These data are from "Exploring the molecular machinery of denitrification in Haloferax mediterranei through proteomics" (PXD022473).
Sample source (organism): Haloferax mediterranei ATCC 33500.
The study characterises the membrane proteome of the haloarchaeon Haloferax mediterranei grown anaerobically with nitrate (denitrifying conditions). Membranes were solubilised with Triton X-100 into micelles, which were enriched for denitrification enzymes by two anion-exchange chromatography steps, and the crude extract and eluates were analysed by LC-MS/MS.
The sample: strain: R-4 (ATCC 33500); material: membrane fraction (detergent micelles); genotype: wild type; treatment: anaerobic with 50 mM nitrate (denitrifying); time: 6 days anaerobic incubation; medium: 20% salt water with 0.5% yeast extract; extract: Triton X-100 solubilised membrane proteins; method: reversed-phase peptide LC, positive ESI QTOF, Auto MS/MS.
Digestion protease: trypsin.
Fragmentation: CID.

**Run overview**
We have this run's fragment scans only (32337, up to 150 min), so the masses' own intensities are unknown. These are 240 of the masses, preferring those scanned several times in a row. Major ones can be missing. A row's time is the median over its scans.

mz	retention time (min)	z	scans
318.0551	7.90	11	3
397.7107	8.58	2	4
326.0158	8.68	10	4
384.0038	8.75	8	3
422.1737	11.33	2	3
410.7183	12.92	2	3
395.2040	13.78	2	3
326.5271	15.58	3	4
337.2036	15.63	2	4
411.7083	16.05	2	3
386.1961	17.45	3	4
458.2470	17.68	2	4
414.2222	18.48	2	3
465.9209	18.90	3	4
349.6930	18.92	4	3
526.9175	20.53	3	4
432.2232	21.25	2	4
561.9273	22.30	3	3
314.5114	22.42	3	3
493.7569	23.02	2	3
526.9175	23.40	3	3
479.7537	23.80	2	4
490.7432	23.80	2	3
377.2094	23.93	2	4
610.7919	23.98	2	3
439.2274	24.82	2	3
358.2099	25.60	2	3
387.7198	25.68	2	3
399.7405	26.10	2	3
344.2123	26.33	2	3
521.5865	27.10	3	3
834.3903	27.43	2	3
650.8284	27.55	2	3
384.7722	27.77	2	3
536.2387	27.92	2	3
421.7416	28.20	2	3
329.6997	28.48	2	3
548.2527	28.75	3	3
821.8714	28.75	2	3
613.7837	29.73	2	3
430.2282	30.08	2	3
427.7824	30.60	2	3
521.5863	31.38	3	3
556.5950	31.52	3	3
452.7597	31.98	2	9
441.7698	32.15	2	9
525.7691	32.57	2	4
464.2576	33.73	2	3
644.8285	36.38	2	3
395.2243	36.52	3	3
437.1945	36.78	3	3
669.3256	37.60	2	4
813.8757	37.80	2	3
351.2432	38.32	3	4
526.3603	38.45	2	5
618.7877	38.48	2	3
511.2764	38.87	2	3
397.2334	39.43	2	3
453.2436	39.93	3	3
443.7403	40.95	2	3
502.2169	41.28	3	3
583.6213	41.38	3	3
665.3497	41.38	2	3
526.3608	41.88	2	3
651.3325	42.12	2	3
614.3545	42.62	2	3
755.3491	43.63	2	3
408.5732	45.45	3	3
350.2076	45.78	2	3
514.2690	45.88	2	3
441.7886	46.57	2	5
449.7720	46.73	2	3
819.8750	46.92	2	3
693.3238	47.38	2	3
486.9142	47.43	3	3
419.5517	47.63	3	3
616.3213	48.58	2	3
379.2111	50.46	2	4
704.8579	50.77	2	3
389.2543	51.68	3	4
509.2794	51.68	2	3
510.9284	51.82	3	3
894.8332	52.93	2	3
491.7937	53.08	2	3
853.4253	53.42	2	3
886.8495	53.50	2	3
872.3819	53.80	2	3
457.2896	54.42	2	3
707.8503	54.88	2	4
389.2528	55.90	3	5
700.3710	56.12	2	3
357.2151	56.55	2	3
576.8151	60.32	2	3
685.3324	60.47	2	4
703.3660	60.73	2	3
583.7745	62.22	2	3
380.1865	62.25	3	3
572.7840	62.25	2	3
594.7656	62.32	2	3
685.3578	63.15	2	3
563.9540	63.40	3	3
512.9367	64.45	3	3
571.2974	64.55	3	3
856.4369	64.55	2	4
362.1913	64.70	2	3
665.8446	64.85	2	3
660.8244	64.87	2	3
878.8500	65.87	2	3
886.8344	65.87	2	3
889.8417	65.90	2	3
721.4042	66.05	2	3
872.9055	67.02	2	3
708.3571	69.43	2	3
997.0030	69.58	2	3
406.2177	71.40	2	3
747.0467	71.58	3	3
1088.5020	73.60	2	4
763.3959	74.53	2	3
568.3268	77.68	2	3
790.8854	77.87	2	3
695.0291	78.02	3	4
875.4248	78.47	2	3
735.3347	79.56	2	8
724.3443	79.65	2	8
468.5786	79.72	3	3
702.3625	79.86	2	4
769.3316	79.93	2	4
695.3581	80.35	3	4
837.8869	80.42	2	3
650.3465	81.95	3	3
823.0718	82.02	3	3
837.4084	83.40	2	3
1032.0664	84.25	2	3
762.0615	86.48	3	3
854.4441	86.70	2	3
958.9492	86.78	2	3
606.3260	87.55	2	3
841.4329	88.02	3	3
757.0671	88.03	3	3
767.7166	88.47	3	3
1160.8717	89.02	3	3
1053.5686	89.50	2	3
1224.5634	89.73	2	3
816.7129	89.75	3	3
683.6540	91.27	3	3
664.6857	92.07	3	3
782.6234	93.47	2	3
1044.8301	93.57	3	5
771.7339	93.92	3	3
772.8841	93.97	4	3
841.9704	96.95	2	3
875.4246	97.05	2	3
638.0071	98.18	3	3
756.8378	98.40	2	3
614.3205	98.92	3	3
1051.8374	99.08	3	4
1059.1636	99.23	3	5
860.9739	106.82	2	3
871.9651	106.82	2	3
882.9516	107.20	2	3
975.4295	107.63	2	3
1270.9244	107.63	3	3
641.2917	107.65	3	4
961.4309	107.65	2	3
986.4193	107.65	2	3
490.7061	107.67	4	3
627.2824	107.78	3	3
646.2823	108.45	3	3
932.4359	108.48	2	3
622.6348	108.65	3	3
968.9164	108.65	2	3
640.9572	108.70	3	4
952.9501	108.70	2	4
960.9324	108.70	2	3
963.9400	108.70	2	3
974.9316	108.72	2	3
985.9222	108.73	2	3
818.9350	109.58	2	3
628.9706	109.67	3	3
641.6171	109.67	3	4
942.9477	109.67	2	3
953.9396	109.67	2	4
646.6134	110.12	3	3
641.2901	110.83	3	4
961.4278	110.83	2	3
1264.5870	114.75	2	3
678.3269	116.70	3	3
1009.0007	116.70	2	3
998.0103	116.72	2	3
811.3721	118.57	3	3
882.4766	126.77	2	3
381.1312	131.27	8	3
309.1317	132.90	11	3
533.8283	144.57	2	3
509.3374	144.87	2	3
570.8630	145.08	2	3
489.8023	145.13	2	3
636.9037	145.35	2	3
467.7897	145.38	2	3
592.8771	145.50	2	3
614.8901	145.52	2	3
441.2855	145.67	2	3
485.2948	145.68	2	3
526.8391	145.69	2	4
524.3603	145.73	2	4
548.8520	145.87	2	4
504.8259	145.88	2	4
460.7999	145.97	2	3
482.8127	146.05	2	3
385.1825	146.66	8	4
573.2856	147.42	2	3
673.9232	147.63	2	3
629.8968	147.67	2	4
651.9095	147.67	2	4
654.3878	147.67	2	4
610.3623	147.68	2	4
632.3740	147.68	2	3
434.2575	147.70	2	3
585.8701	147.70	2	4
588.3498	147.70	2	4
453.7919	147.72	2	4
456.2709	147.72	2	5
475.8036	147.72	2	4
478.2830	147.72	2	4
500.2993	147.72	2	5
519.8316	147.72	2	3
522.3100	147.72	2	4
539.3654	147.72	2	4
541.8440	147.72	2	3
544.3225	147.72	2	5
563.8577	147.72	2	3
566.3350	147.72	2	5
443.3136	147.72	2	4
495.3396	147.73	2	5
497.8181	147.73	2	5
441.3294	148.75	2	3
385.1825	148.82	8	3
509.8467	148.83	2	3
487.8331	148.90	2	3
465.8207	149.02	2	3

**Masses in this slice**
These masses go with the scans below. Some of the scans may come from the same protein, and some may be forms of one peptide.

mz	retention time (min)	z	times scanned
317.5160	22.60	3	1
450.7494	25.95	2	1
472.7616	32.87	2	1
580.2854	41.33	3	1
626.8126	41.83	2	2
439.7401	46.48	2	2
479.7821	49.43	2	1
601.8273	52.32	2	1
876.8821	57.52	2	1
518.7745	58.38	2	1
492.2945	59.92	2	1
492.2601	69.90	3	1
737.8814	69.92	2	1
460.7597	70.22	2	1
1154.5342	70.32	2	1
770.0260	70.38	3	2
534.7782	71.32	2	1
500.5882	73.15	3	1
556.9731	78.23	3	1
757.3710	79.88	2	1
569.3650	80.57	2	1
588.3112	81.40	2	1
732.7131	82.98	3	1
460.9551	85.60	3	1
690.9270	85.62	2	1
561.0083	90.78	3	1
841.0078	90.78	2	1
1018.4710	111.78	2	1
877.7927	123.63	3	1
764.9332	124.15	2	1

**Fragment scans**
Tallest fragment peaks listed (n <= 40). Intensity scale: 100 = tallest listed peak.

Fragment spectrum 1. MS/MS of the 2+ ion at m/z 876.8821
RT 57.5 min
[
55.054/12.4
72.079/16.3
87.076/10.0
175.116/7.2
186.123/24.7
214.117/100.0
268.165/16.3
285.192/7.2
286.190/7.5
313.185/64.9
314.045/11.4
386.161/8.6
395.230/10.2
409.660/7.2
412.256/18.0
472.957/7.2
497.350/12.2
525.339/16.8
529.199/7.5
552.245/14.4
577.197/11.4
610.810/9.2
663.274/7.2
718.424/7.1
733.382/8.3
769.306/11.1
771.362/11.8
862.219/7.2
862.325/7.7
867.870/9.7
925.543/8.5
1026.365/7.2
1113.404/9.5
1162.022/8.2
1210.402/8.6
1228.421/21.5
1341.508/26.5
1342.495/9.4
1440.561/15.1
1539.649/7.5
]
Fragment matches: [(175.116, "y1"), (552.245, "y4"), (1026.365, "y8"), (1113.404, "y9"), (1228.421, "y10"), (1341.508, "y11"), (1440.561, "y12"), (1539.649, "y13"), (214.117, "b2"), (313.185, "b3"), (412.256, "b4"), (525.339, "b5"), (1210.402, "y10-18"), (395.230, "b4-17"), (186.123, "a2"), (285.192, "a3"), (867.870, "precursor-18^2"), (72.079, "immonium V")]
Possible peptides:
1) NVVVLDSDEDDFDDR (confidence 0.99)
From: Hydantoinase B/oxoprolinase family protein (hyuB, I3R9W5)

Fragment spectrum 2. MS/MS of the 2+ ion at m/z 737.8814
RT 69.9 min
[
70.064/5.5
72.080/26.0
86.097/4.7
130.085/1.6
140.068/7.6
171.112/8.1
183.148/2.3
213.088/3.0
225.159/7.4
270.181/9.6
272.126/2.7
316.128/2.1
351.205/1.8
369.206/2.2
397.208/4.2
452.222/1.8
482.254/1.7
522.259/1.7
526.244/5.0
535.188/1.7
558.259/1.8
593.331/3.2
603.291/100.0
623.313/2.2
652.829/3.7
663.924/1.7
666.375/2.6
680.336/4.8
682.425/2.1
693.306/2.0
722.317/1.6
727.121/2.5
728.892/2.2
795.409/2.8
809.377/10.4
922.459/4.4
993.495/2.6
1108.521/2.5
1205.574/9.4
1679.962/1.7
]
Fragment matches: [(522.259, "y4"), (623.313, "y5"), (680.336, "y6"), (809.377, "y7"), (922.459, "y8"), (993.495, "y9"), (1108.521, "y10"), (1205.574, "y11"), (603.291, "y11^2"), (652.829, "y12^2"), (171.112, "b2"), (270.181, "b3"), (482.254, "b5"), (666.375, "b7"), (213.088, "internal PD"), (397.208, "internal PDAI"), (70.064, "immonium P"), (72.080, "immonium V"), (86.097, "immonium L/I")]
Possible peptides:
1) IGVPDAIEGTAFER (confidence 0.99)
From: Mechanosensitive ion channel (mscS, I3R5E9)

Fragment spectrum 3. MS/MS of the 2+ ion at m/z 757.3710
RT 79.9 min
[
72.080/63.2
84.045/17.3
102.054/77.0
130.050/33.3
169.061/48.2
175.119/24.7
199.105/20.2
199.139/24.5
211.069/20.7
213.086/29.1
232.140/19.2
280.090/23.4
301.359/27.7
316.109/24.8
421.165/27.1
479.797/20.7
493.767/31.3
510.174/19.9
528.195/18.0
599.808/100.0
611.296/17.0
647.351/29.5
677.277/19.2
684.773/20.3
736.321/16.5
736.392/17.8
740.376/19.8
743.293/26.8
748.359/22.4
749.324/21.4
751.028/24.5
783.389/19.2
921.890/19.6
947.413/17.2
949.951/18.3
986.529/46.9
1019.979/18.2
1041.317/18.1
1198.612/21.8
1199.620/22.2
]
Fragment matches: [(175.119, "y1"), (647.351, "y5"), (986.529, "y8"), (493.767, "y8^2"), (1198.612, "y10"), (599.808, "y10^2"), (316.109, "b3"), (528.195, "b5"), (169.061, "b2-18"), (510.174, "b5-18"), (102.054, "a1"), (748.359, "precursor-18^2"), (213.086, "internal PD"), (84.045, "immonium E-18"), (1199.620, "y10 isotope")]
Possible peptides:
1) EGEPDPEIMDIIR (confidence 0.90)
From: Hydantoinase B/oxoprolinase family protein (hyuB, I3R9W5)

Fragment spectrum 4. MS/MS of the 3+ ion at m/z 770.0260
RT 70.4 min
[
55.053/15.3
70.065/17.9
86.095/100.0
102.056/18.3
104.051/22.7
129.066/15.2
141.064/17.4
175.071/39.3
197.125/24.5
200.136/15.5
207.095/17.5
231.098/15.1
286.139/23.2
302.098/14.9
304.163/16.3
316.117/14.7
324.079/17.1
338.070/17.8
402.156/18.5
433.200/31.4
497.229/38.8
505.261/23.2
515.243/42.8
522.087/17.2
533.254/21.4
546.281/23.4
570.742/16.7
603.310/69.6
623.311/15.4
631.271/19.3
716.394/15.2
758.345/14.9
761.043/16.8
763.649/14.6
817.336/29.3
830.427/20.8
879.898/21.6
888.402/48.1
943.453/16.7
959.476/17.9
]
Fragment matches: [(304.163, "y2"), (433.200, "y3"), (546.281, "y4"), (603.310, "y5"), (716.394, "y6"), (959.476, "y8"), (888.402, "y16^2"), (175.071, "b2"), (533.254, "b6"), (830.427, "b9"), (879.898, "y16-17^2"), (402.156, "b5-18"), (515.243, "b6-18"), (943.453, "b10-18"), (505.261, "a6"), (302.098, "internal DAD"), (631.271, "internal PVTMSD"), (70.065, "immonium P"), (86.095, "immonium L/I"), (102.056, "immonium E"), (104.051, "immonium M")]
Possible peptides:
1) SSSGTLPVTMSDADENLGIEER (confidence 0.90)
From: Amino acid transporter (gltP, I3R540)

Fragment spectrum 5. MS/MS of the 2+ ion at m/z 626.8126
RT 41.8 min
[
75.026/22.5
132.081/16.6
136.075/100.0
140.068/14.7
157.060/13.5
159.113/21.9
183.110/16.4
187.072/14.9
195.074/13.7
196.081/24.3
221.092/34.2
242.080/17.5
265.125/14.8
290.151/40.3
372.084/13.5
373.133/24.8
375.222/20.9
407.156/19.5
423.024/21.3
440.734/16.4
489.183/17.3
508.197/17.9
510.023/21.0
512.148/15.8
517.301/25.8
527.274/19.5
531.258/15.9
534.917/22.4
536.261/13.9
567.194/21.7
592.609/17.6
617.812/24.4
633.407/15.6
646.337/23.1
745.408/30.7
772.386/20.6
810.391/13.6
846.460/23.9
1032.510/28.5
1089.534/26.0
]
Fragment matches: [(375.222, "y3"), (517.301, "y5"), (646.337, "y6"), (745.408, "y7"), (846.460, "y8"), (1032.510, "y10"), (1089.534, "y11"), (221.092, "b2"), (407.156, "b4"), (508.197, "b5"), (536.261, "y11-18^2"), (617.812, "precursor-18^2"), (187.072, "internal GE"), (136.075, "immonium Y")]
Possible peptides:
1) YGGETVEAAIDK (confidence 0.90)
From: Hydantoinase B/oxoprolinase family protein (hyuB, I3R9W5)

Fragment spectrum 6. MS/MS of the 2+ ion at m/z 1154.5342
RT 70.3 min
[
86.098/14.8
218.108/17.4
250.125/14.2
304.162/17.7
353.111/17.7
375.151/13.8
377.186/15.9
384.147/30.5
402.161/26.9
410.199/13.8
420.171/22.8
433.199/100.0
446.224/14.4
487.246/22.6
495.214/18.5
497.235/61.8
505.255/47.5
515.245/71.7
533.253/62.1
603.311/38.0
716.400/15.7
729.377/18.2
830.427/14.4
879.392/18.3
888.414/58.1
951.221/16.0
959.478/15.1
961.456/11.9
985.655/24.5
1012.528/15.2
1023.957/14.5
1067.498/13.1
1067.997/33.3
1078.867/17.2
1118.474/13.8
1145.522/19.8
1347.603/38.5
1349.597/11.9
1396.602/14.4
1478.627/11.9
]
The same neutral mass as scan 4, in a different charge state and at about the same time. Shared peaks include scan 4's b6, b9, y2, y3, y5, y6, y8 and y16^2.
Fragment matches: [(304.162, "y2"), (433.199, "y3"), (603.311, "y5"), (716.400, "y6"), (959.478, "y8"), (1145.522, "y10"), (1347.603, "y12"), (888.414, "y16^2"), (1067.498, "y20^2"), (420.171, "b5"), (533.253, "b6"), (729.377, "b8"), (830.427, "b9"), (961.456, "b10"), (1349.597, "b14"), (1478.627, "b15"), (879.392, "y16-18^2"), (402.161, "b5-18"), (515.245, "b6-18"), (86.098, "immonium L/I")]
Possible peptides:
1) SSSGTLPVTMSDADENLGIEER (confidence 0.99)
From: Amino acid transporter (gltP, I3R540)

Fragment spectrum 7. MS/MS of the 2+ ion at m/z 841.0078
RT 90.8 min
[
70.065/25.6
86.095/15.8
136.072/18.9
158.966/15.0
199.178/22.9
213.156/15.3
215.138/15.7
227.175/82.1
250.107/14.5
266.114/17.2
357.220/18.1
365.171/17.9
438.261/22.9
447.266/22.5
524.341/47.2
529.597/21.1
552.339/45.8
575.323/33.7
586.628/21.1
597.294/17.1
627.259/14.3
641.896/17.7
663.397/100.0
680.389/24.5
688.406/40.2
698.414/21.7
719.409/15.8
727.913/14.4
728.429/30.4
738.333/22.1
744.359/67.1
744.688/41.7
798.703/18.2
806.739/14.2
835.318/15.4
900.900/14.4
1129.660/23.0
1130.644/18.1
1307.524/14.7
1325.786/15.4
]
Fragment matches: [(447.266, "y3"), (575.323, "y4"), (688.406, "y5"), (1129.660, "y10"), (1325.786, "y12"), (663.397, "y12^2"), (727.913, "y13^2"), (227.175, "b2"), (552.339, "b5"), (680.389, "b7"), (719.409, "y13-17^2"), (199.178, "a2"), (524.341, "a5"), (70.065, "immonium P"), (86.095, "immonium L/I")]
Possible peptides:
1) ILEPVGALSIIQK[+43.0058]TR (confidence 0.80)
From: Hydantoinase B/oxoprolinase family protein (hyuB, I3R9W5), if the peptide is right

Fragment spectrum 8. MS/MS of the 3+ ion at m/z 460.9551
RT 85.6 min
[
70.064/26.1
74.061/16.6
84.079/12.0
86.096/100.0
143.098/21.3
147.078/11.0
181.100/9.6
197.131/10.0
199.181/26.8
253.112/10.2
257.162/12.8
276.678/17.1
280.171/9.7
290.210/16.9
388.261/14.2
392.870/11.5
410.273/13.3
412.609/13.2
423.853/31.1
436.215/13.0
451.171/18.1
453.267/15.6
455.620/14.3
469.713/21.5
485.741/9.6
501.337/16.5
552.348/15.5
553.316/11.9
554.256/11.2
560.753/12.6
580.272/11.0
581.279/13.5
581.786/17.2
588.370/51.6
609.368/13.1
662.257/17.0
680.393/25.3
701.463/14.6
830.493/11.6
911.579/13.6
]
Fragment matches: [(74.061, "y1^2"), (388.261, "y3"), (501.337, "y4"), (588.370, "y5"), (701.463, "y6"), (453.267, "b4"), (552.348, "b5"), (609.368, "b6"), (680.393, "b7"), (257.162, "y2-18"), (911.579, "y9-17"), (199.181, "a2"), (197.131, "internal PV"), (70.064, "immonium P"), (86.096, "immonium L/I")]
Possible peptides:
1) ILEPVGALSIIQK (confidence 0.99)
From: Hydantoinase B/oxoprolinase family protein (hyuB, I3R9W5)

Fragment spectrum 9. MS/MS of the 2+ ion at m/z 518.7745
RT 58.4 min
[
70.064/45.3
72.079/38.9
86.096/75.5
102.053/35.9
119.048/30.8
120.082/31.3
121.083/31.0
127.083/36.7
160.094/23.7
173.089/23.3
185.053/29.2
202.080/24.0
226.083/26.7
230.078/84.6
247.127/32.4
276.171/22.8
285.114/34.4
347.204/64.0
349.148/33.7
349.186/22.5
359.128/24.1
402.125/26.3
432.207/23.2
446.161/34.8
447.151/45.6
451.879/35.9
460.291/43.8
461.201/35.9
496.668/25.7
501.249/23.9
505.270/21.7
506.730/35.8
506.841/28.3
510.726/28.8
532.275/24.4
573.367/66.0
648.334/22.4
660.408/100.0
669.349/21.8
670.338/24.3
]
Fragment matches: [(276.171, "y2"), (347.204, "y3"), (460.291, "y4"), (573.367, "y5"), (660.408, "y6"), (230.078, "b2"), (446.161, "b4-18"), (447.151, "b4-17"), (202.080, "a2"), (349.148, "a3"), (86.096, "immonium L/I"), (120.082, "immonium F")]
Possible peptides:
1) DNFSILATR (confidence 0.99)
From: histidine kinase (oye2, I3R4V4)

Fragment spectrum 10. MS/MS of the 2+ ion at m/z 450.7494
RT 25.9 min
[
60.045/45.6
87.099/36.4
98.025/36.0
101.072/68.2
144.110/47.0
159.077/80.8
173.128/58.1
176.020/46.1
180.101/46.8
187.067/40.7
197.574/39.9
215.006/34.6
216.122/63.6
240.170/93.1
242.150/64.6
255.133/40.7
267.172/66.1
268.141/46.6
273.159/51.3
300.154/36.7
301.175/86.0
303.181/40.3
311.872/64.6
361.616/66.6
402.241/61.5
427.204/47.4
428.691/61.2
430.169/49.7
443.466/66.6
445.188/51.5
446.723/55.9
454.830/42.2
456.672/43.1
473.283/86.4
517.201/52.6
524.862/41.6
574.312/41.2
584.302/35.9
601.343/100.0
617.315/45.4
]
Fragment matches: [(303.181, "y2"), (402.241, "y3"), (473.283, "y4"), (601.343, "y5"), (301.175, "y5^2"), (300.154, "b3"), (159.077, "a2"), (101.072, "immonium Q")]
Possible peptides:
1) DALQAVQR (confidence 0.98)
From: histidine kinase (oye2, I3R4V4)

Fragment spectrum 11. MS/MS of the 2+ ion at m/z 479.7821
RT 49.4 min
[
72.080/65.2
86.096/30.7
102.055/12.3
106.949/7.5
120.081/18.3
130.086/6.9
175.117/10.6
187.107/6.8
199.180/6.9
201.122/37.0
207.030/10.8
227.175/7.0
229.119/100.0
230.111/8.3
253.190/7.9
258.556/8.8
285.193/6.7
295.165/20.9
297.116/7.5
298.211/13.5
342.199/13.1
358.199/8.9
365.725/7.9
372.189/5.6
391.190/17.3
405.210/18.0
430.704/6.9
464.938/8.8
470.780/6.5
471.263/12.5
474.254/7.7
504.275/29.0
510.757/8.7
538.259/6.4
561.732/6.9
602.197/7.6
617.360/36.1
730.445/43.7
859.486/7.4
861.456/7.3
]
Fragment matches: [(175.117, "y1"), (405.210, "y3"), (504.275, "y4"), (617.360, "y5"), (730.445, "y6"), (365.725, "y6^2"), (859.486, "y7"), (229.119, "b2"), (342.199, "b3"), (201.122, "a2"), (470.780, "precursor-18^2"), (471.263, "precursor-17^2"), (199.180, "internal LL-28"), (227.175, "internal LL"), (72.080, "immonium V"), (86.096, "immonium L/I"), (102.055, "immonium E")]
Possible peptides:
1) VELLVTER (confidence 0.95)
From: Mechanosensitive ion channel (mscS, I3R5E9)

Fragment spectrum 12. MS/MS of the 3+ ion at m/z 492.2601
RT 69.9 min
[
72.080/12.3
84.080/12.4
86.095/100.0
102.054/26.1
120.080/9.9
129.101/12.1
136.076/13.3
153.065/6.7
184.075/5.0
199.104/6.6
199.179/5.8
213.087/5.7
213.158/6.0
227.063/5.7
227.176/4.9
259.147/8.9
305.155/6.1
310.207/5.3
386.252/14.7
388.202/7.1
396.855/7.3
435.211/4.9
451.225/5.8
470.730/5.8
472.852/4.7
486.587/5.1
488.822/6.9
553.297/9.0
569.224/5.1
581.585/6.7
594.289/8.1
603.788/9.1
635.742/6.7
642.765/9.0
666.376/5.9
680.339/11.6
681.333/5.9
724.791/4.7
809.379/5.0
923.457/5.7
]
The same neutral mass as scan 2, in a different charge state and at about the same time. The peaks in common include that scan's b7, y6 and y7.
Fragment matches: [(451.225, "y3"), (680.339, "y6"), (809.379, "y7"), (681.333, "y13^2"), (553.297, "b6"), (666.376, "b7"), (594.289, "y11-18^2"), (486.587, "precursor-17^3"), (213.087, "internal PD"), (72.080, "immonium V"), (86.095, "immonium L/I"), (102.054, "immonium E"), (120.080, "immonium F")]
Possible peptides:
1) IGVPDAIEGTAFER (confidence 0.90)
From: Mechanosensitive ion channel (mscS, I3R5E9)

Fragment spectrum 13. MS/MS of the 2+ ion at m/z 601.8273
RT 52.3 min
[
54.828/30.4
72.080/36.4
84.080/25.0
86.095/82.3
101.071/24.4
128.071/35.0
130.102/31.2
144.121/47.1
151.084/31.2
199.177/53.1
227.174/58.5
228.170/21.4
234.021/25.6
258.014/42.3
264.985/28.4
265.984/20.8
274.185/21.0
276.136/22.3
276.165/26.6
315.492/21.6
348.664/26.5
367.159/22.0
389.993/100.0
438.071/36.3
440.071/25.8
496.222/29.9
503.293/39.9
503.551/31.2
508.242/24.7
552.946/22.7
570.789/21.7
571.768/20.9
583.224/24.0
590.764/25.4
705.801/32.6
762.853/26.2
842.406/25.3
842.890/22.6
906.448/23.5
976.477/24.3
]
Fragment matches: [(274.185, "y2"), (976.477, "y10"), (227.174, "b2"), (199.177, "a2"), (72.080, "immonium V"), (86.095, "immonium L/I")]
Possible peptides:
1) ILAASAEAAMVR (confidence 0.60)
From: histidine kinase (oye2, I3R4V4), if the peptide is right

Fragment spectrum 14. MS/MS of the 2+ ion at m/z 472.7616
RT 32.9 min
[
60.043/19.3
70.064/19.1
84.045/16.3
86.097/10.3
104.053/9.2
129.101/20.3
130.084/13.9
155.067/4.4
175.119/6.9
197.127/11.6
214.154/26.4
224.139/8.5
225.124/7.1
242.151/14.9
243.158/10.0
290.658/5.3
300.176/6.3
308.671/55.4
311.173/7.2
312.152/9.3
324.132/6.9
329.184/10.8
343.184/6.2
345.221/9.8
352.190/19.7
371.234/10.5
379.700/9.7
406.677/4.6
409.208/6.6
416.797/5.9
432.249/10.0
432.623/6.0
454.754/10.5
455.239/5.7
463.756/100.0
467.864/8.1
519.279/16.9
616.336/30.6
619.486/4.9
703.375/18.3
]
Fragment matches: [(175.119, "y1"), (345.221, "y3"), (432.249, "y4"), (519.279, "y5"), (616.336, "y6"), (308.671, "y6^2"), (703.375, "y7"), (352.190, "y7^2"), (242.151, "b2"), (329.184, "b3"), (343.184, "y7-18^2"), (224.139, "b2-18"), (225.124, "b2-17"), (311.173, "b3-18"), (312.152, "b3-17"), (409.208, "b4-17"), (214.154, "a2"), (463.756, "precursor-18^2"), (60.043, "immonium S"), (70.064, "immonium P"), (84.045, "immonium Q-17"), (86.097, "immonium L/I")]
Possible peptides:
1) QLSPSSLGR (confidence 0.99)
From: Amino acid transporter (gltP, I3R540)

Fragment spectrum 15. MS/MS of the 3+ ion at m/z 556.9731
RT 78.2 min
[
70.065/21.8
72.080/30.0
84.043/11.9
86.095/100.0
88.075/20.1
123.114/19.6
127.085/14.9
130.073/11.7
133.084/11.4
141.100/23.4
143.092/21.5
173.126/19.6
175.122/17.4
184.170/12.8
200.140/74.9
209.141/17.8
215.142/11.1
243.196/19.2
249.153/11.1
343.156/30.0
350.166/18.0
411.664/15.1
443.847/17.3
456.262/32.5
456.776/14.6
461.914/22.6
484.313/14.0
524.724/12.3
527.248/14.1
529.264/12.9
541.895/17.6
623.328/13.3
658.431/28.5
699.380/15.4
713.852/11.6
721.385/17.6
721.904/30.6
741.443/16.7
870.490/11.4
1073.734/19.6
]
Fragment matches: [(175.122, "y1"), (741.443, "y6"), (870.490, "y7"), (623.328, "y10^2"), (721.385, "y12^2"), (200.140, "a2"), (70.065, "immonium P"), (72.080, "immonium V"), (86.095, "immonium L/I")]
Possible peptides:
1) NIPVEVFENK[+43.0058]APIR (confidence 0.35)
From: Hydantoinase B/oxoprolinase family protein (hyuB, I3R9W5), if the peptide is right

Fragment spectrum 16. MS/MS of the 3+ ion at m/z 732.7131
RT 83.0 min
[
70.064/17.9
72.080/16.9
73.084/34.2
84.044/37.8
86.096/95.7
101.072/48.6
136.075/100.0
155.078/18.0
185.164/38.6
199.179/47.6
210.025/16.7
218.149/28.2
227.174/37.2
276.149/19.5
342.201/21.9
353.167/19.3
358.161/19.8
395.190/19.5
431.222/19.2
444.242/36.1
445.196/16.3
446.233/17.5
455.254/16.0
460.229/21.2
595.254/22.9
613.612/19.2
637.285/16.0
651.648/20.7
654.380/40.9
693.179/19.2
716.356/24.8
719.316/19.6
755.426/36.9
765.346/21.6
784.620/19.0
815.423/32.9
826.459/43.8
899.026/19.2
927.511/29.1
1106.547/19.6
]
Fragment matches: [(218.149, "y2"), (444.242, "y4"), (654.380, "y6"), (755.426, "y7"), (826.459, "y8"), (927.511, "y9"), (227.174, "b2"), (342.201, "b3"), (716.356, "b7"), (815.423, "b8"), (1106.547, "b10"), (455.254, "y9-18^2"), (199.179, "a2"), (70.064, "immonium P"), (72.080, "immonium V"), (84.044, "immonium E-18"), (86.096, "immonium L/I"), (101.072, "immonium Q"), (136.075, "immonium Y")]
Possible peptides:
1) LLDPGGYVYQYTATPLPEAK (confidence 0.99)
From: MarR family transcriptional regulator (HFX_2962, I3R8R6)

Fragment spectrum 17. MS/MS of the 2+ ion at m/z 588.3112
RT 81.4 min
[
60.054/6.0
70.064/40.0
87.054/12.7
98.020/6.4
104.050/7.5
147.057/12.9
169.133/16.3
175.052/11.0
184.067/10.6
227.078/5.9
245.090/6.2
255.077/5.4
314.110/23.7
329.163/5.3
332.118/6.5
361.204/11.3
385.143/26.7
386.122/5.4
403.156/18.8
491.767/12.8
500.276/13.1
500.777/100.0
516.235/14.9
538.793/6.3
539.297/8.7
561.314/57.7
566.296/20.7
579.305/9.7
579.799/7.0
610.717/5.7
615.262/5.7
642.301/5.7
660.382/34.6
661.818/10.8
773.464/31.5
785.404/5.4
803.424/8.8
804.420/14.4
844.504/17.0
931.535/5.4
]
Fragment matches: [(561.314, "y4"), (660.382, "y5"), (773.464, "y6"), (844.504, "y7"), (931.535, "y8"), (245.090, "b2"), (332.118, "b3"), (403.156, "b4"), (516.235, "b5"), (227.078, "b2-18"), (314.110, "b3-18"), (385.143, "b4-18"), (579.305, "precursor-18^2"), (579.799, "precursor-17^2"), (87.054, "immonium N")]
Possible peptides:
1) [+43.0058]-SNSAIVSLWR (confidence 0.90)
From: Amino acid transporter (gltP, I3R540)

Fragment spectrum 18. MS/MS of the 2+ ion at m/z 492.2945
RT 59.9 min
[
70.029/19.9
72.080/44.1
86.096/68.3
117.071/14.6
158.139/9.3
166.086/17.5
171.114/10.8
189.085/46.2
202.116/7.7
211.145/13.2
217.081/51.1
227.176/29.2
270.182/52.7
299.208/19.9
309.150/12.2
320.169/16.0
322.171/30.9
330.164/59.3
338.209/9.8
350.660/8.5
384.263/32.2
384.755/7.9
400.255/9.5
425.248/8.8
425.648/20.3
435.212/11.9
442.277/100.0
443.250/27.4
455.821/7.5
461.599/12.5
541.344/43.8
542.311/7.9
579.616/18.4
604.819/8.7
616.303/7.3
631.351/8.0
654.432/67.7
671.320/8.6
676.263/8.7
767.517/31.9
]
Fragment matches: [(442.277, "y4"), (541.344, "y5"), (654.432, "y6"), (767.517, "y7"), (384.263, "y7^2"), (217.081, "b2"), (330.164, "b3"), (443.250, "b4"), (542.311, "b5"), (425.248, "y4-17"), (189.085, "a2"), (171.114, "internal LG"), (211.145, "internal PL"), (227.176, "internal II"), (72.080, "immonium V"), (86.096, "immonium L/I")]
Possible peptides:
1) SEIIVPLGR (confidence 0.90)
From: histidine kinase (oye2, I3R4V4)

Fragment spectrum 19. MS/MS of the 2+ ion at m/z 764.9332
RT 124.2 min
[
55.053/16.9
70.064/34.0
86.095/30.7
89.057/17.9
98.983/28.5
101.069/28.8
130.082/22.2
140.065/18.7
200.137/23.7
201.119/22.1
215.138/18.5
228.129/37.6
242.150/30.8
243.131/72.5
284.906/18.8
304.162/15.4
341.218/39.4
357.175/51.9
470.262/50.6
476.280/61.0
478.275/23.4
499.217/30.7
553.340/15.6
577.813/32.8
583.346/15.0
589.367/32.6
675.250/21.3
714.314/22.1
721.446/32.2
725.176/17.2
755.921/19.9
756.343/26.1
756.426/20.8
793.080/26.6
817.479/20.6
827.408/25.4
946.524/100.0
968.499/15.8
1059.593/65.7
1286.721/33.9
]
Fragment matches: [(476.280, "y4"), (589.367, "y5"), (817.479, "y7"), (946.524, "y8"), (1059.593, "y9"), (1286.721, "y11"), (243.131, "b2"), (357.175, "b3"), (470.262, "b4"), (583.346, "b5"), (827.408, "b7"), (215.138, "a2"), (755.921, "precursor-18^2"), (756.426, "precursor-17^2"), (341.218, "internal NLI"), (86.095, "immonium L/I")]
Possible peptides:
1) IENLIEDLLTLSR (confidence 0.99)
From: histidine kinase (oye2, I3R4V4)

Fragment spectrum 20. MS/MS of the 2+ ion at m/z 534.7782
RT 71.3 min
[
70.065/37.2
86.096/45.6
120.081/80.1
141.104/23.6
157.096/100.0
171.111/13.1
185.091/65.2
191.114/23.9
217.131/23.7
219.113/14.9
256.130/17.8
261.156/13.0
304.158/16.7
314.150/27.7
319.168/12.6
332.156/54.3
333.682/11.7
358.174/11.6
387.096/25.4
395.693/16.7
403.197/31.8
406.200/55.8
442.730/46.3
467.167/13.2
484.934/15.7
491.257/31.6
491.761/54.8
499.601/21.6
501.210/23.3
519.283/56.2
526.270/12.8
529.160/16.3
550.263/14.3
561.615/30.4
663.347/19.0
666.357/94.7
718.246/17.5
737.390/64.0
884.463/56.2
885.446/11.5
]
Fragment matches: [(319.168, "y3"), (406.200, "y4"), (519.283, "y5"), (666.357, "y6"), (333.682, "y6^2"), (737.390, "y7"), (884.463, "y8"), (442.730, "y8^2"), (491.257, "y9^2"), (185.091, "b2"), (332.156, "b3"), (403.197, "b4"), (550.263, "b5"), (663.347, "b6"), (314.150, "b3-18"), (157.096, "a2"), (304.158, "a3"), (526.270, "precursor-17^2"), (219.113, "internal FA"), (261.156, "internal FL"), (70.065, "immonium P"), (86.096, "immonium L/I"), (120.081, "immonium F")]
Possible peptides:
1) SPFAFLSGSR (confidence 0.99)
From: Amino acid transporter (gltP, I3R540)

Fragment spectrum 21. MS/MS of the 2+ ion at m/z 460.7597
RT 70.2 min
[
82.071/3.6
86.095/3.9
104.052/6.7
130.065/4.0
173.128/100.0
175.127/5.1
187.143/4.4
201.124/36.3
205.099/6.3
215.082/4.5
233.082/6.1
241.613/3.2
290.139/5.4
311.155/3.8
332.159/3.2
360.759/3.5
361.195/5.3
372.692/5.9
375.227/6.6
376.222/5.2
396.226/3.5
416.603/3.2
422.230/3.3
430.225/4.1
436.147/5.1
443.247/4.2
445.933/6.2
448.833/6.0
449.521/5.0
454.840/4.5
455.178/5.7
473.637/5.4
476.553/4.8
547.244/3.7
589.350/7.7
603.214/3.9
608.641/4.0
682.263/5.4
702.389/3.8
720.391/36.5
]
Fragment matches: [(375.227, "y3"), (589.350, "y5"), (720.391, "y6"), (201.124, "b2"), (332.159, "b3"), (702.389, "y6-18"), (173.128, "a2"), (443.247, "internal TLLD"), (86.095, "immonium L/I"), (104.052, "immonium M")]
Possible peptides:
1) SLMTLLDK (confidence 0.85)
From: MarR family transcriptional regulator (HFX_2962, I3R8R6)

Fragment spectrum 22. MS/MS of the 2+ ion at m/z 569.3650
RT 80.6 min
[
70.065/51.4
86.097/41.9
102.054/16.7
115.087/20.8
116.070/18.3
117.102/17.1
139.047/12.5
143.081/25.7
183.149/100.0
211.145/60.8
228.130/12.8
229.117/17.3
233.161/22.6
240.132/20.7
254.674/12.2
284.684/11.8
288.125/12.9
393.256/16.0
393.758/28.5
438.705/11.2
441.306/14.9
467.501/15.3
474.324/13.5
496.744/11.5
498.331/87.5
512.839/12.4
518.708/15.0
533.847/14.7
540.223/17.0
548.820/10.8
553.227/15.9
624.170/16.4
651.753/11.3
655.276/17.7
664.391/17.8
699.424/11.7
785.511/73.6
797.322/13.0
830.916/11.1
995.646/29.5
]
Fragment matches: [(474.324, "y4"), (785.511, "y7"), (393.256, "y7^2"), (995.646, "y9"), (498.331, "y9^2"), (533.847, "y10^2"), (143.081, "b2"), (240.132, "b3"), (664.391, "b7"), (115.087, "a2"), (183.149, "internal PL-28"), (211.145, "internal PL"), (441.306, "internal TILL"), (70.065, "immonium P"), (86.097, "immonium L/I")]
Possible peptides:
1) AAPLPTILLTK (confidence 0.98)
From: histidine kinase (oye2, I3R4V4)

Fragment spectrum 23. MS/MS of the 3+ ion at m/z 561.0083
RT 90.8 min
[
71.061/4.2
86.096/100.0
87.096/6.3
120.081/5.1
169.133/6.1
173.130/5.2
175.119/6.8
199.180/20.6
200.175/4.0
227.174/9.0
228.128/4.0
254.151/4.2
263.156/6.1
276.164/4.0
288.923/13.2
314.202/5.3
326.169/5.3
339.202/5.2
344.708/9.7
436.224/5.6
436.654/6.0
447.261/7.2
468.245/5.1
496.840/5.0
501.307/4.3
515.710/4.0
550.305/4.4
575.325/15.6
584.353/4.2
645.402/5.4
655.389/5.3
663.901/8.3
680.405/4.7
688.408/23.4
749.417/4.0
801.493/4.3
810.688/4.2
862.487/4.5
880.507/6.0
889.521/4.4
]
Fragment matches: [(175.119, "y1"), (276.164, "y2"), (447.261, "y3"), (575.325, "y4"), (688.408, "y5"), (344.708, "y5^2"), (801.493, "y6"), (501.307, "y8^2"), (227.174, "b2"), (880.507, "b9"), (199.180, "a2"), (254.151, "internal PVG"), (326.169, "internal EPV"), (86.096, "immonium L/I")]
Possible peptides:
1) ILEPVGALSIIQK[+43.0058]TR (confidence 0.90)
From: Hydantoinase B/oxoprolinase family protein (hyuB, I3R9W5)

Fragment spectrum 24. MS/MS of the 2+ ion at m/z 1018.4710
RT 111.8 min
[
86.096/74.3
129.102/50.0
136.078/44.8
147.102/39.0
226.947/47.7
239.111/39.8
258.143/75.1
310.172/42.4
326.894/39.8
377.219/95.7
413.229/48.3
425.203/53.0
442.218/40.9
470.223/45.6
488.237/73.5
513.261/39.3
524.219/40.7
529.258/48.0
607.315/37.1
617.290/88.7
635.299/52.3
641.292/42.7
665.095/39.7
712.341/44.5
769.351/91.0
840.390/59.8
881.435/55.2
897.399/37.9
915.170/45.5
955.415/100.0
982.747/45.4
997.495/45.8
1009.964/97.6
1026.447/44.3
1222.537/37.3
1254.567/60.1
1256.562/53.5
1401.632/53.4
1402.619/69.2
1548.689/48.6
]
Fragment matches: [(310.172, "y2"), (641.292, "y5"), (712.341, "y6"), (769.351, "y7"), (840.390, "y8"), (955.415, "y9"), (1026.447, "y10"), (1254.567, "y12"), (1401.632, "y13"), (1548.689, "y14"), (258.143, "b3"), (488.237, "b5"), (635.299, "b6"), (897.399, "b8"), (129.102, "y1-18"), (470.223, "b5-18"), (617.290, "b6-18"), (1009.964, "precursor-17^2"), (86.096, "immonium L/I"), (136.078, "immonium Y")]
Possible peptides:
1) SGIETFFDLADAGAEAMYK (confidence 0.99)
From: Amino acid transporter (gltP, I3R540)

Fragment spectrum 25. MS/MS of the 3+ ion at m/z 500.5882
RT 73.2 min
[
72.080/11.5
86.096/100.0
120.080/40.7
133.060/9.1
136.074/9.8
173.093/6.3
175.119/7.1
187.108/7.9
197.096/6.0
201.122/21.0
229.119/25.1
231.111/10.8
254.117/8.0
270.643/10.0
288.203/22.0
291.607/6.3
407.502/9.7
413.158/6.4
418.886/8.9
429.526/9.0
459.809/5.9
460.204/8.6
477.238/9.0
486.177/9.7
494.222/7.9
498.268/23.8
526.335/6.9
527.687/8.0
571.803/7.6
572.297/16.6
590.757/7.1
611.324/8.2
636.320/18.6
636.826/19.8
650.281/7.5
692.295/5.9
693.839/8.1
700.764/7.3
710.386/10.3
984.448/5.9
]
Fragment matches: [(175.119, "y1"), (288.203, "y2"), (270.643, "y4^2"), (611.324, "y5"), (710.386, "y6"), (498.268, "y9^2"), (571.803, "y10^2"), (636.320, "y11^2"), (693.839, "y12^2"), (229.119, "b2"), (201.122, "a2"), (72.080, "immonium V"), (86.096, "immonium L/I"), (120.080, "immonium F"), (636.826, "y11^2 isotope")]
Possible peptides:
1) LDEFADVVAHDLR (confidence 0.99)
From: histidine kinase (oye2, I3R4V4)

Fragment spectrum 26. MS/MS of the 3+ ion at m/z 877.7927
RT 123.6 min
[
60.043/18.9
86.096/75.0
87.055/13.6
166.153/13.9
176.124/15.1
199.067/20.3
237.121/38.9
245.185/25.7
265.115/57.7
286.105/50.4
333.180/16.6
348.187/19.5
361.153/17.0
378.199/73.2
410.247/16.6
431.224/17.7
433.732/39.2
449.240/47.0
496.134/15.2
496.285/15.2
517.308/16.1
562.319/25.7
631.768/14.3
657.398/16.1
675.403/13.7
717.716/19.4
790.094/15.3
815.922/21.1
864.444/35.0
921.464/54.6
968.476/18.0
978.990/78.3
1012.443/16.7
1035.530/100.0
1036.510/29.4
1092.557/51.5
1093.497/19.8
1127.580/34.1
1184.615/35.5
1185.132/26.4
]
Fragment matches: [(815.922, "y15^2"), (864.444, "y16^2"), (921.464, "y17^2"), (978.990, "y18^2"), (1035.530, "y19^2"), (1127.580, "y21^2"), (265.115, "b2"), (378.199, "b3"), (449.240, "b4"), (562.319, "b5"), (675.403, "b6"), (431.224, "b4-18"), (657.398, "b6-18"), (237.121, "a2"), (348.187, "internal YLA"), (60.043, "immonium S"), (86.096, "immonium L/I"), (87.055, "immonium N")]
Possible peptides:
1) TYLALLDNPGSTVAELAEVLDRDR (confidence 0.90)
From: MarR family transcriptional regulator (HFX_2962, I3R8R6)

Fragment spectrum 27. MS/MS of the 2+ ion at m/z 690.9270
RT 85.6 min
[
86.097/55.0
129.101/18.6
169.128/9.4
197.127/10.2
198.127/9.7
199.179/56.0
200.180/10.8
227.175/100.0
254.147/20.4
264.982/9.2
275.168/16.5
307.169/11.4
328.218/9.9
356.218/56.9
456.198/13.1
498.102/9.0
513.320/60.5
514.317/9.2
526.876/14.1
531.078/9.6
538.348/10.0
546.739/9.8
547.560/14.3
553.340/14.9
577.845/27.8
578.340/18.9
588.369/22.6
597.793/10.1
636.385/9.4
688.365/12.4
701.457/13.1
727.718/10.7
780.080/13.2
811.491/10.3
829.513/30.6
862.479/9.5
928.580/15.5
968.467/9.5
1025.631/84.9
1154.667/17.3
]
Fragment matches: [(275.168, "y2"), (588.369, "y5"), (701.457, "y6"), (829.513, "y8"), (928.580, "y9"), (1025.631, "y10"), (513.320, "y10^2"), (1154.667, "y11"), (577.845, "y11^2"), (227.175, "b2"), (356.218, "b3"), (129.101, "y1-18"), (811.491, "y8-18"), (199.179, "a2"), (328.218, "a3"), (197.127, "internal PV"), (86.097, "immonium L/I")]
Possible peptides:
1) ILEPVGALSIIQK (confidence 0.99)
From: Hydantoinase B/oxoprolinase family protein (hyuB, I3R9W5)

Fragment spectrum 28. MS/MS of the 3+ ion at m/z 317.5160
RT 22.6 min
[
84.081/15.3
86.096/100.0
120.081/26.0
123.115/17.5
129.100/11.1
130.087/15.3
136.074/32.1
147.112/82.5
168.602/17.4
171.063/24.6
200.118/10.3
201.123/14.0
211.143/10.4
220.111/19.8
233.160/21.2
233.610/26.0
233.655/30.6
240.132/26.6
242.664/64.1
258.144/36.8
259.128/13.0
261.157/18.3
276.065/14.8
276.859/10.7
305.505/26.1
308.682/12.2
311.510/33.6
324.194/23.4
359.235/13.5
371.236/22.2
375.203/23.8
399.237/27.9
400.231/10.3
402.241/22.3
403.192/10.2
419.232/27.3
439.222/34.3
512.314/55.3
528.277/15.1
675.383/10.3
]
Fragment matches: [(147.112, "y1"), (439.222, "y3"), (220.111, "y3^2"), (419.232, "y6^2"), (399.237, "b3"), (200.118, "b3^2"), (512.314, "b4"), (675.383, "b5"), (130.087, "y1-17"), (258.144, "y2-18"), (259.128, "y2-17"), (371.236, "a3"), (311.510, "precursor-18^3"), (84.081, "immonium K-17"), (86.096, "immonium L/I"), (136.074, "immonium Y")]
Possible peptides:
1) LRELYEK (confidence 0.98)
From: Hydantoinase B/oxoprolinase family protein (hyuB, I3R9W5)

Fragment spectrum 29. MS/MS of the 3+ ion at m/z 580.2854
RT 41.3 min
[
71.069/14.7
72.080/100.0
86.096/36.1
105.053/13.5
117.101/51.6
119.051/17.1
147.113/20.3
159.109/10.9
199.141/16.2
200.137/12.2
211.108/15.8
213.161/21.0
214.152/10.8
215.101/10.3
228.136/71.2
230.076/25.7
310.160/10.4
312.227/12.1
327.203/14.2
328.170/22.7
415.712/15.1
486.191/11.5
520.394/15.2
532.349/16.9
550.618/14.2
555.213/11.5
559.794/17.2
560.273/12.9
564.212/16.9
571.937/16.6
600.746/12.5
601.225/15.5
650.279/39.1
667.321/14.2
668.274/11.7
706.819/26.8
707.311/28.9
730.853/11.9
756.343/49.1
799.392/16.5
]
Fragment matches: [(147.113, "y1"), (600.746, "y11^2"), (650.279, "y12^2"), (706.819, "y13^2"), (756.343, "y14^2"), (228.136, "b2"), (327.203, "b3"), (211.108, "b2-17"), (200.137, "a2"), (213.161, "internal VL"), (215.101, "internal VD"), (230.076, "internal DN"), (312.227, "internal VLV"), (72.080, "immonium V"), (86.096, "immonium L/I")]
Possible peptides:
1) VQVLVDNDDLHDGDGK (confidence 0.90)
From: Hydantoinase B/oxoprolinase family protein (hyuB, I3R9W5)

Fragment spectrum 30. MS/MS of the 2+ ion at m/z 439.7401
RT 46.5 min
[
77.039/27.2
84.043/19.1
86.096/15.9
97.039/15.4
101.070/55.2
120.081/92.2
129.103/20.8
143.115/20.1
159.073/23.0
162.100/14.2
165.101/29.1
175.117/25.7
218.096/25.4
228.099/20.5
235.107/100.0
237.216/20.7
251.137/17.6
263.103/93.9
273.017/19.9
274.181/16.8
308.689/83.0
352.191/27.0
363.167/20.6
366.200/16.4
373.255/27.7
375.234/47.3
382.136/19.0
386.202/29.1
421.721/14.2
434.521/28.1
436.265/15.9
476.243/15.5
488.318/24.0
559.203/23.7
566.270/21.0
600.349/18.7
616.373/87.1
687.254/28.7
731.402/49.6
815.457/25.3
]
Fragment matches: [(175.117, "y1"), (375.234, "y3"), (488.318, "y4"), (616.373, "y5"), (308.689, "y5^2"), (731.402, "y6"), (366.200, "y6^2"), (263.103, "b2"), (235.107, "a2"), (363.167, "a3"), (84.043, "immonium Q-17"), (86.096, "immonium L/I"), (101.070, "immonium Q"), (120.081, "immonium F")]
Possible peptides:
1) FDQLSLR (confidence 0.99)
From: Hydantoinase B/oxoprolinase family protein (hyuB, I3R9W5)

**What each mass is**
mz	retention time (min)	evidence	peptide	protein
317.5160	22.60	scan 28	LRELYEK	hyuB
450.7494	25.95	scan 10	DALQAVQR	oye2
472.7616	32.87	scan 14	QLSPSSLGR	gltP
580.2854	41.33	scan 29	VQVLVDNDDLHDGDGK	hyuB
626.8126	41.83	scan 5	YGGETVEAAIDK	hyuB
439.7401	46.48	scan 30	FDQLSLR	hyuB
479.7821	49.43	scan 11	VELLVTER	mscS
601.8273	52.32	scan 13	ILAASAEAAMVR (uncertain)	oye2, if the peptide is right
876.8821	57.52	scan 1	NVVVLDSDEDDFDDR	hyuB
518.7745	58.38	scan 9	DNFSILATR	oye2
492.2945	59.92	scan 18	SEIIVPLGR	oye2
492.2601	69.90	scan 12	IGVPDAIEGTAFER	mscS
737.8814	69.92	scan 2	IGVPDAIEGTAFER	mscS
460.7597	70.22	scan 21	SLMTLLDK	MarR family transcriptional regulator (I3R8R6)
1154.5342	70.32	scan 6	SSSGTLPVTMSDADENLGIEER	gltP
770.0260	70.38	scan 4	SSSGTLPVTMSDADENLGIEER	gltP
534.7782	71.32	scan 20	SPFAFLSGSR	gltP
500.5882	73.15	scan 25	LDEFADVVAHDLR	oye2
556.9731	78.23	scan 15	NIPVEVFENK[+43.0058]APIR (only a guess)	hyuB, if the peptide is right
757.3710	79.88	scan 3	EGEPDPEIMDIIR	hyuB
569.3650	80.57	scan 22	AAPLPTILLTK	oye2
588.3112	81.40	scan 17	[+43.0058]-SNSAIVSLWR	gltP
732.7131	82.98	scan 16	LLDPGGYVYQYTATPLPEAK	MarR family transcriptional regulator (I3R8R6)
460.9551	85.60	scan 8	ILEPVGALSIIQK	hyuB
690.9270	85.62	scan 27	ILEPVGALSIIQK	hyuB
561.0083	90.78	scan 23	ILEPVGALSIIQK[+43.0058]TR	hyuB
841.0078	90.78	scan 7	ILEPVGALSIIQK[+43.0058]TR (uncertain)	hyuB, if the peptide is right
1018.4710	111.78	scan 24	SGIETFFDLADAGAEAMYK	gltP
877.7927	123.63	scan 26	TYLALLDNPGSTVAELAEVLDRDR	MarR family transcriptional regulator (I3R8R6)
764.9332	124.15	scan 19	IENLIEDLLTLSR	oye2

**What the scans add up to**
- Scans 1, 3, 5, 8, 23, 27, 28, 29 and 30: 8 peptides of Hydantoinase B/oxoprolinase family protein (hyuB, I3R9W5). These scans cover residues 161-173, 200-218, 430-436, 457-471 and 486-516 of its 593 residues. Scans 7 and 15 may belong here too.
- Scans 2, 11 and 12: 2 peptides of Mechanosensitive ion channel (mscS, I3R5E9). These scans cover residues 69-82 and 151-158 of its 283 residues.
- Scans 4, 6, 14, 17, 20 and 24: 5 peptides of Amino acid transporter (gltP, I3R540). These scans cover residues 2-11, 72-80, 180-198, 261-270 and 281-302 of its 435 residues.
- Scans 9, 10, 18, 19, 22 and 25: 6 peptides of histidine kinase (oye2, I3R4V4). These scans cover residues 83-93, 119-127, 397-404, 786-794, 843-855 and 887-899 of its 1054 residues. Scan 13 may belong here too.
- Scans 16, 21 and 26: 3 peptides of MarR family transcriptional regulator (HFX_2962, I3R8R6). These scans cover residues 35-58, 64-71 and 80-99 of its 122 residues.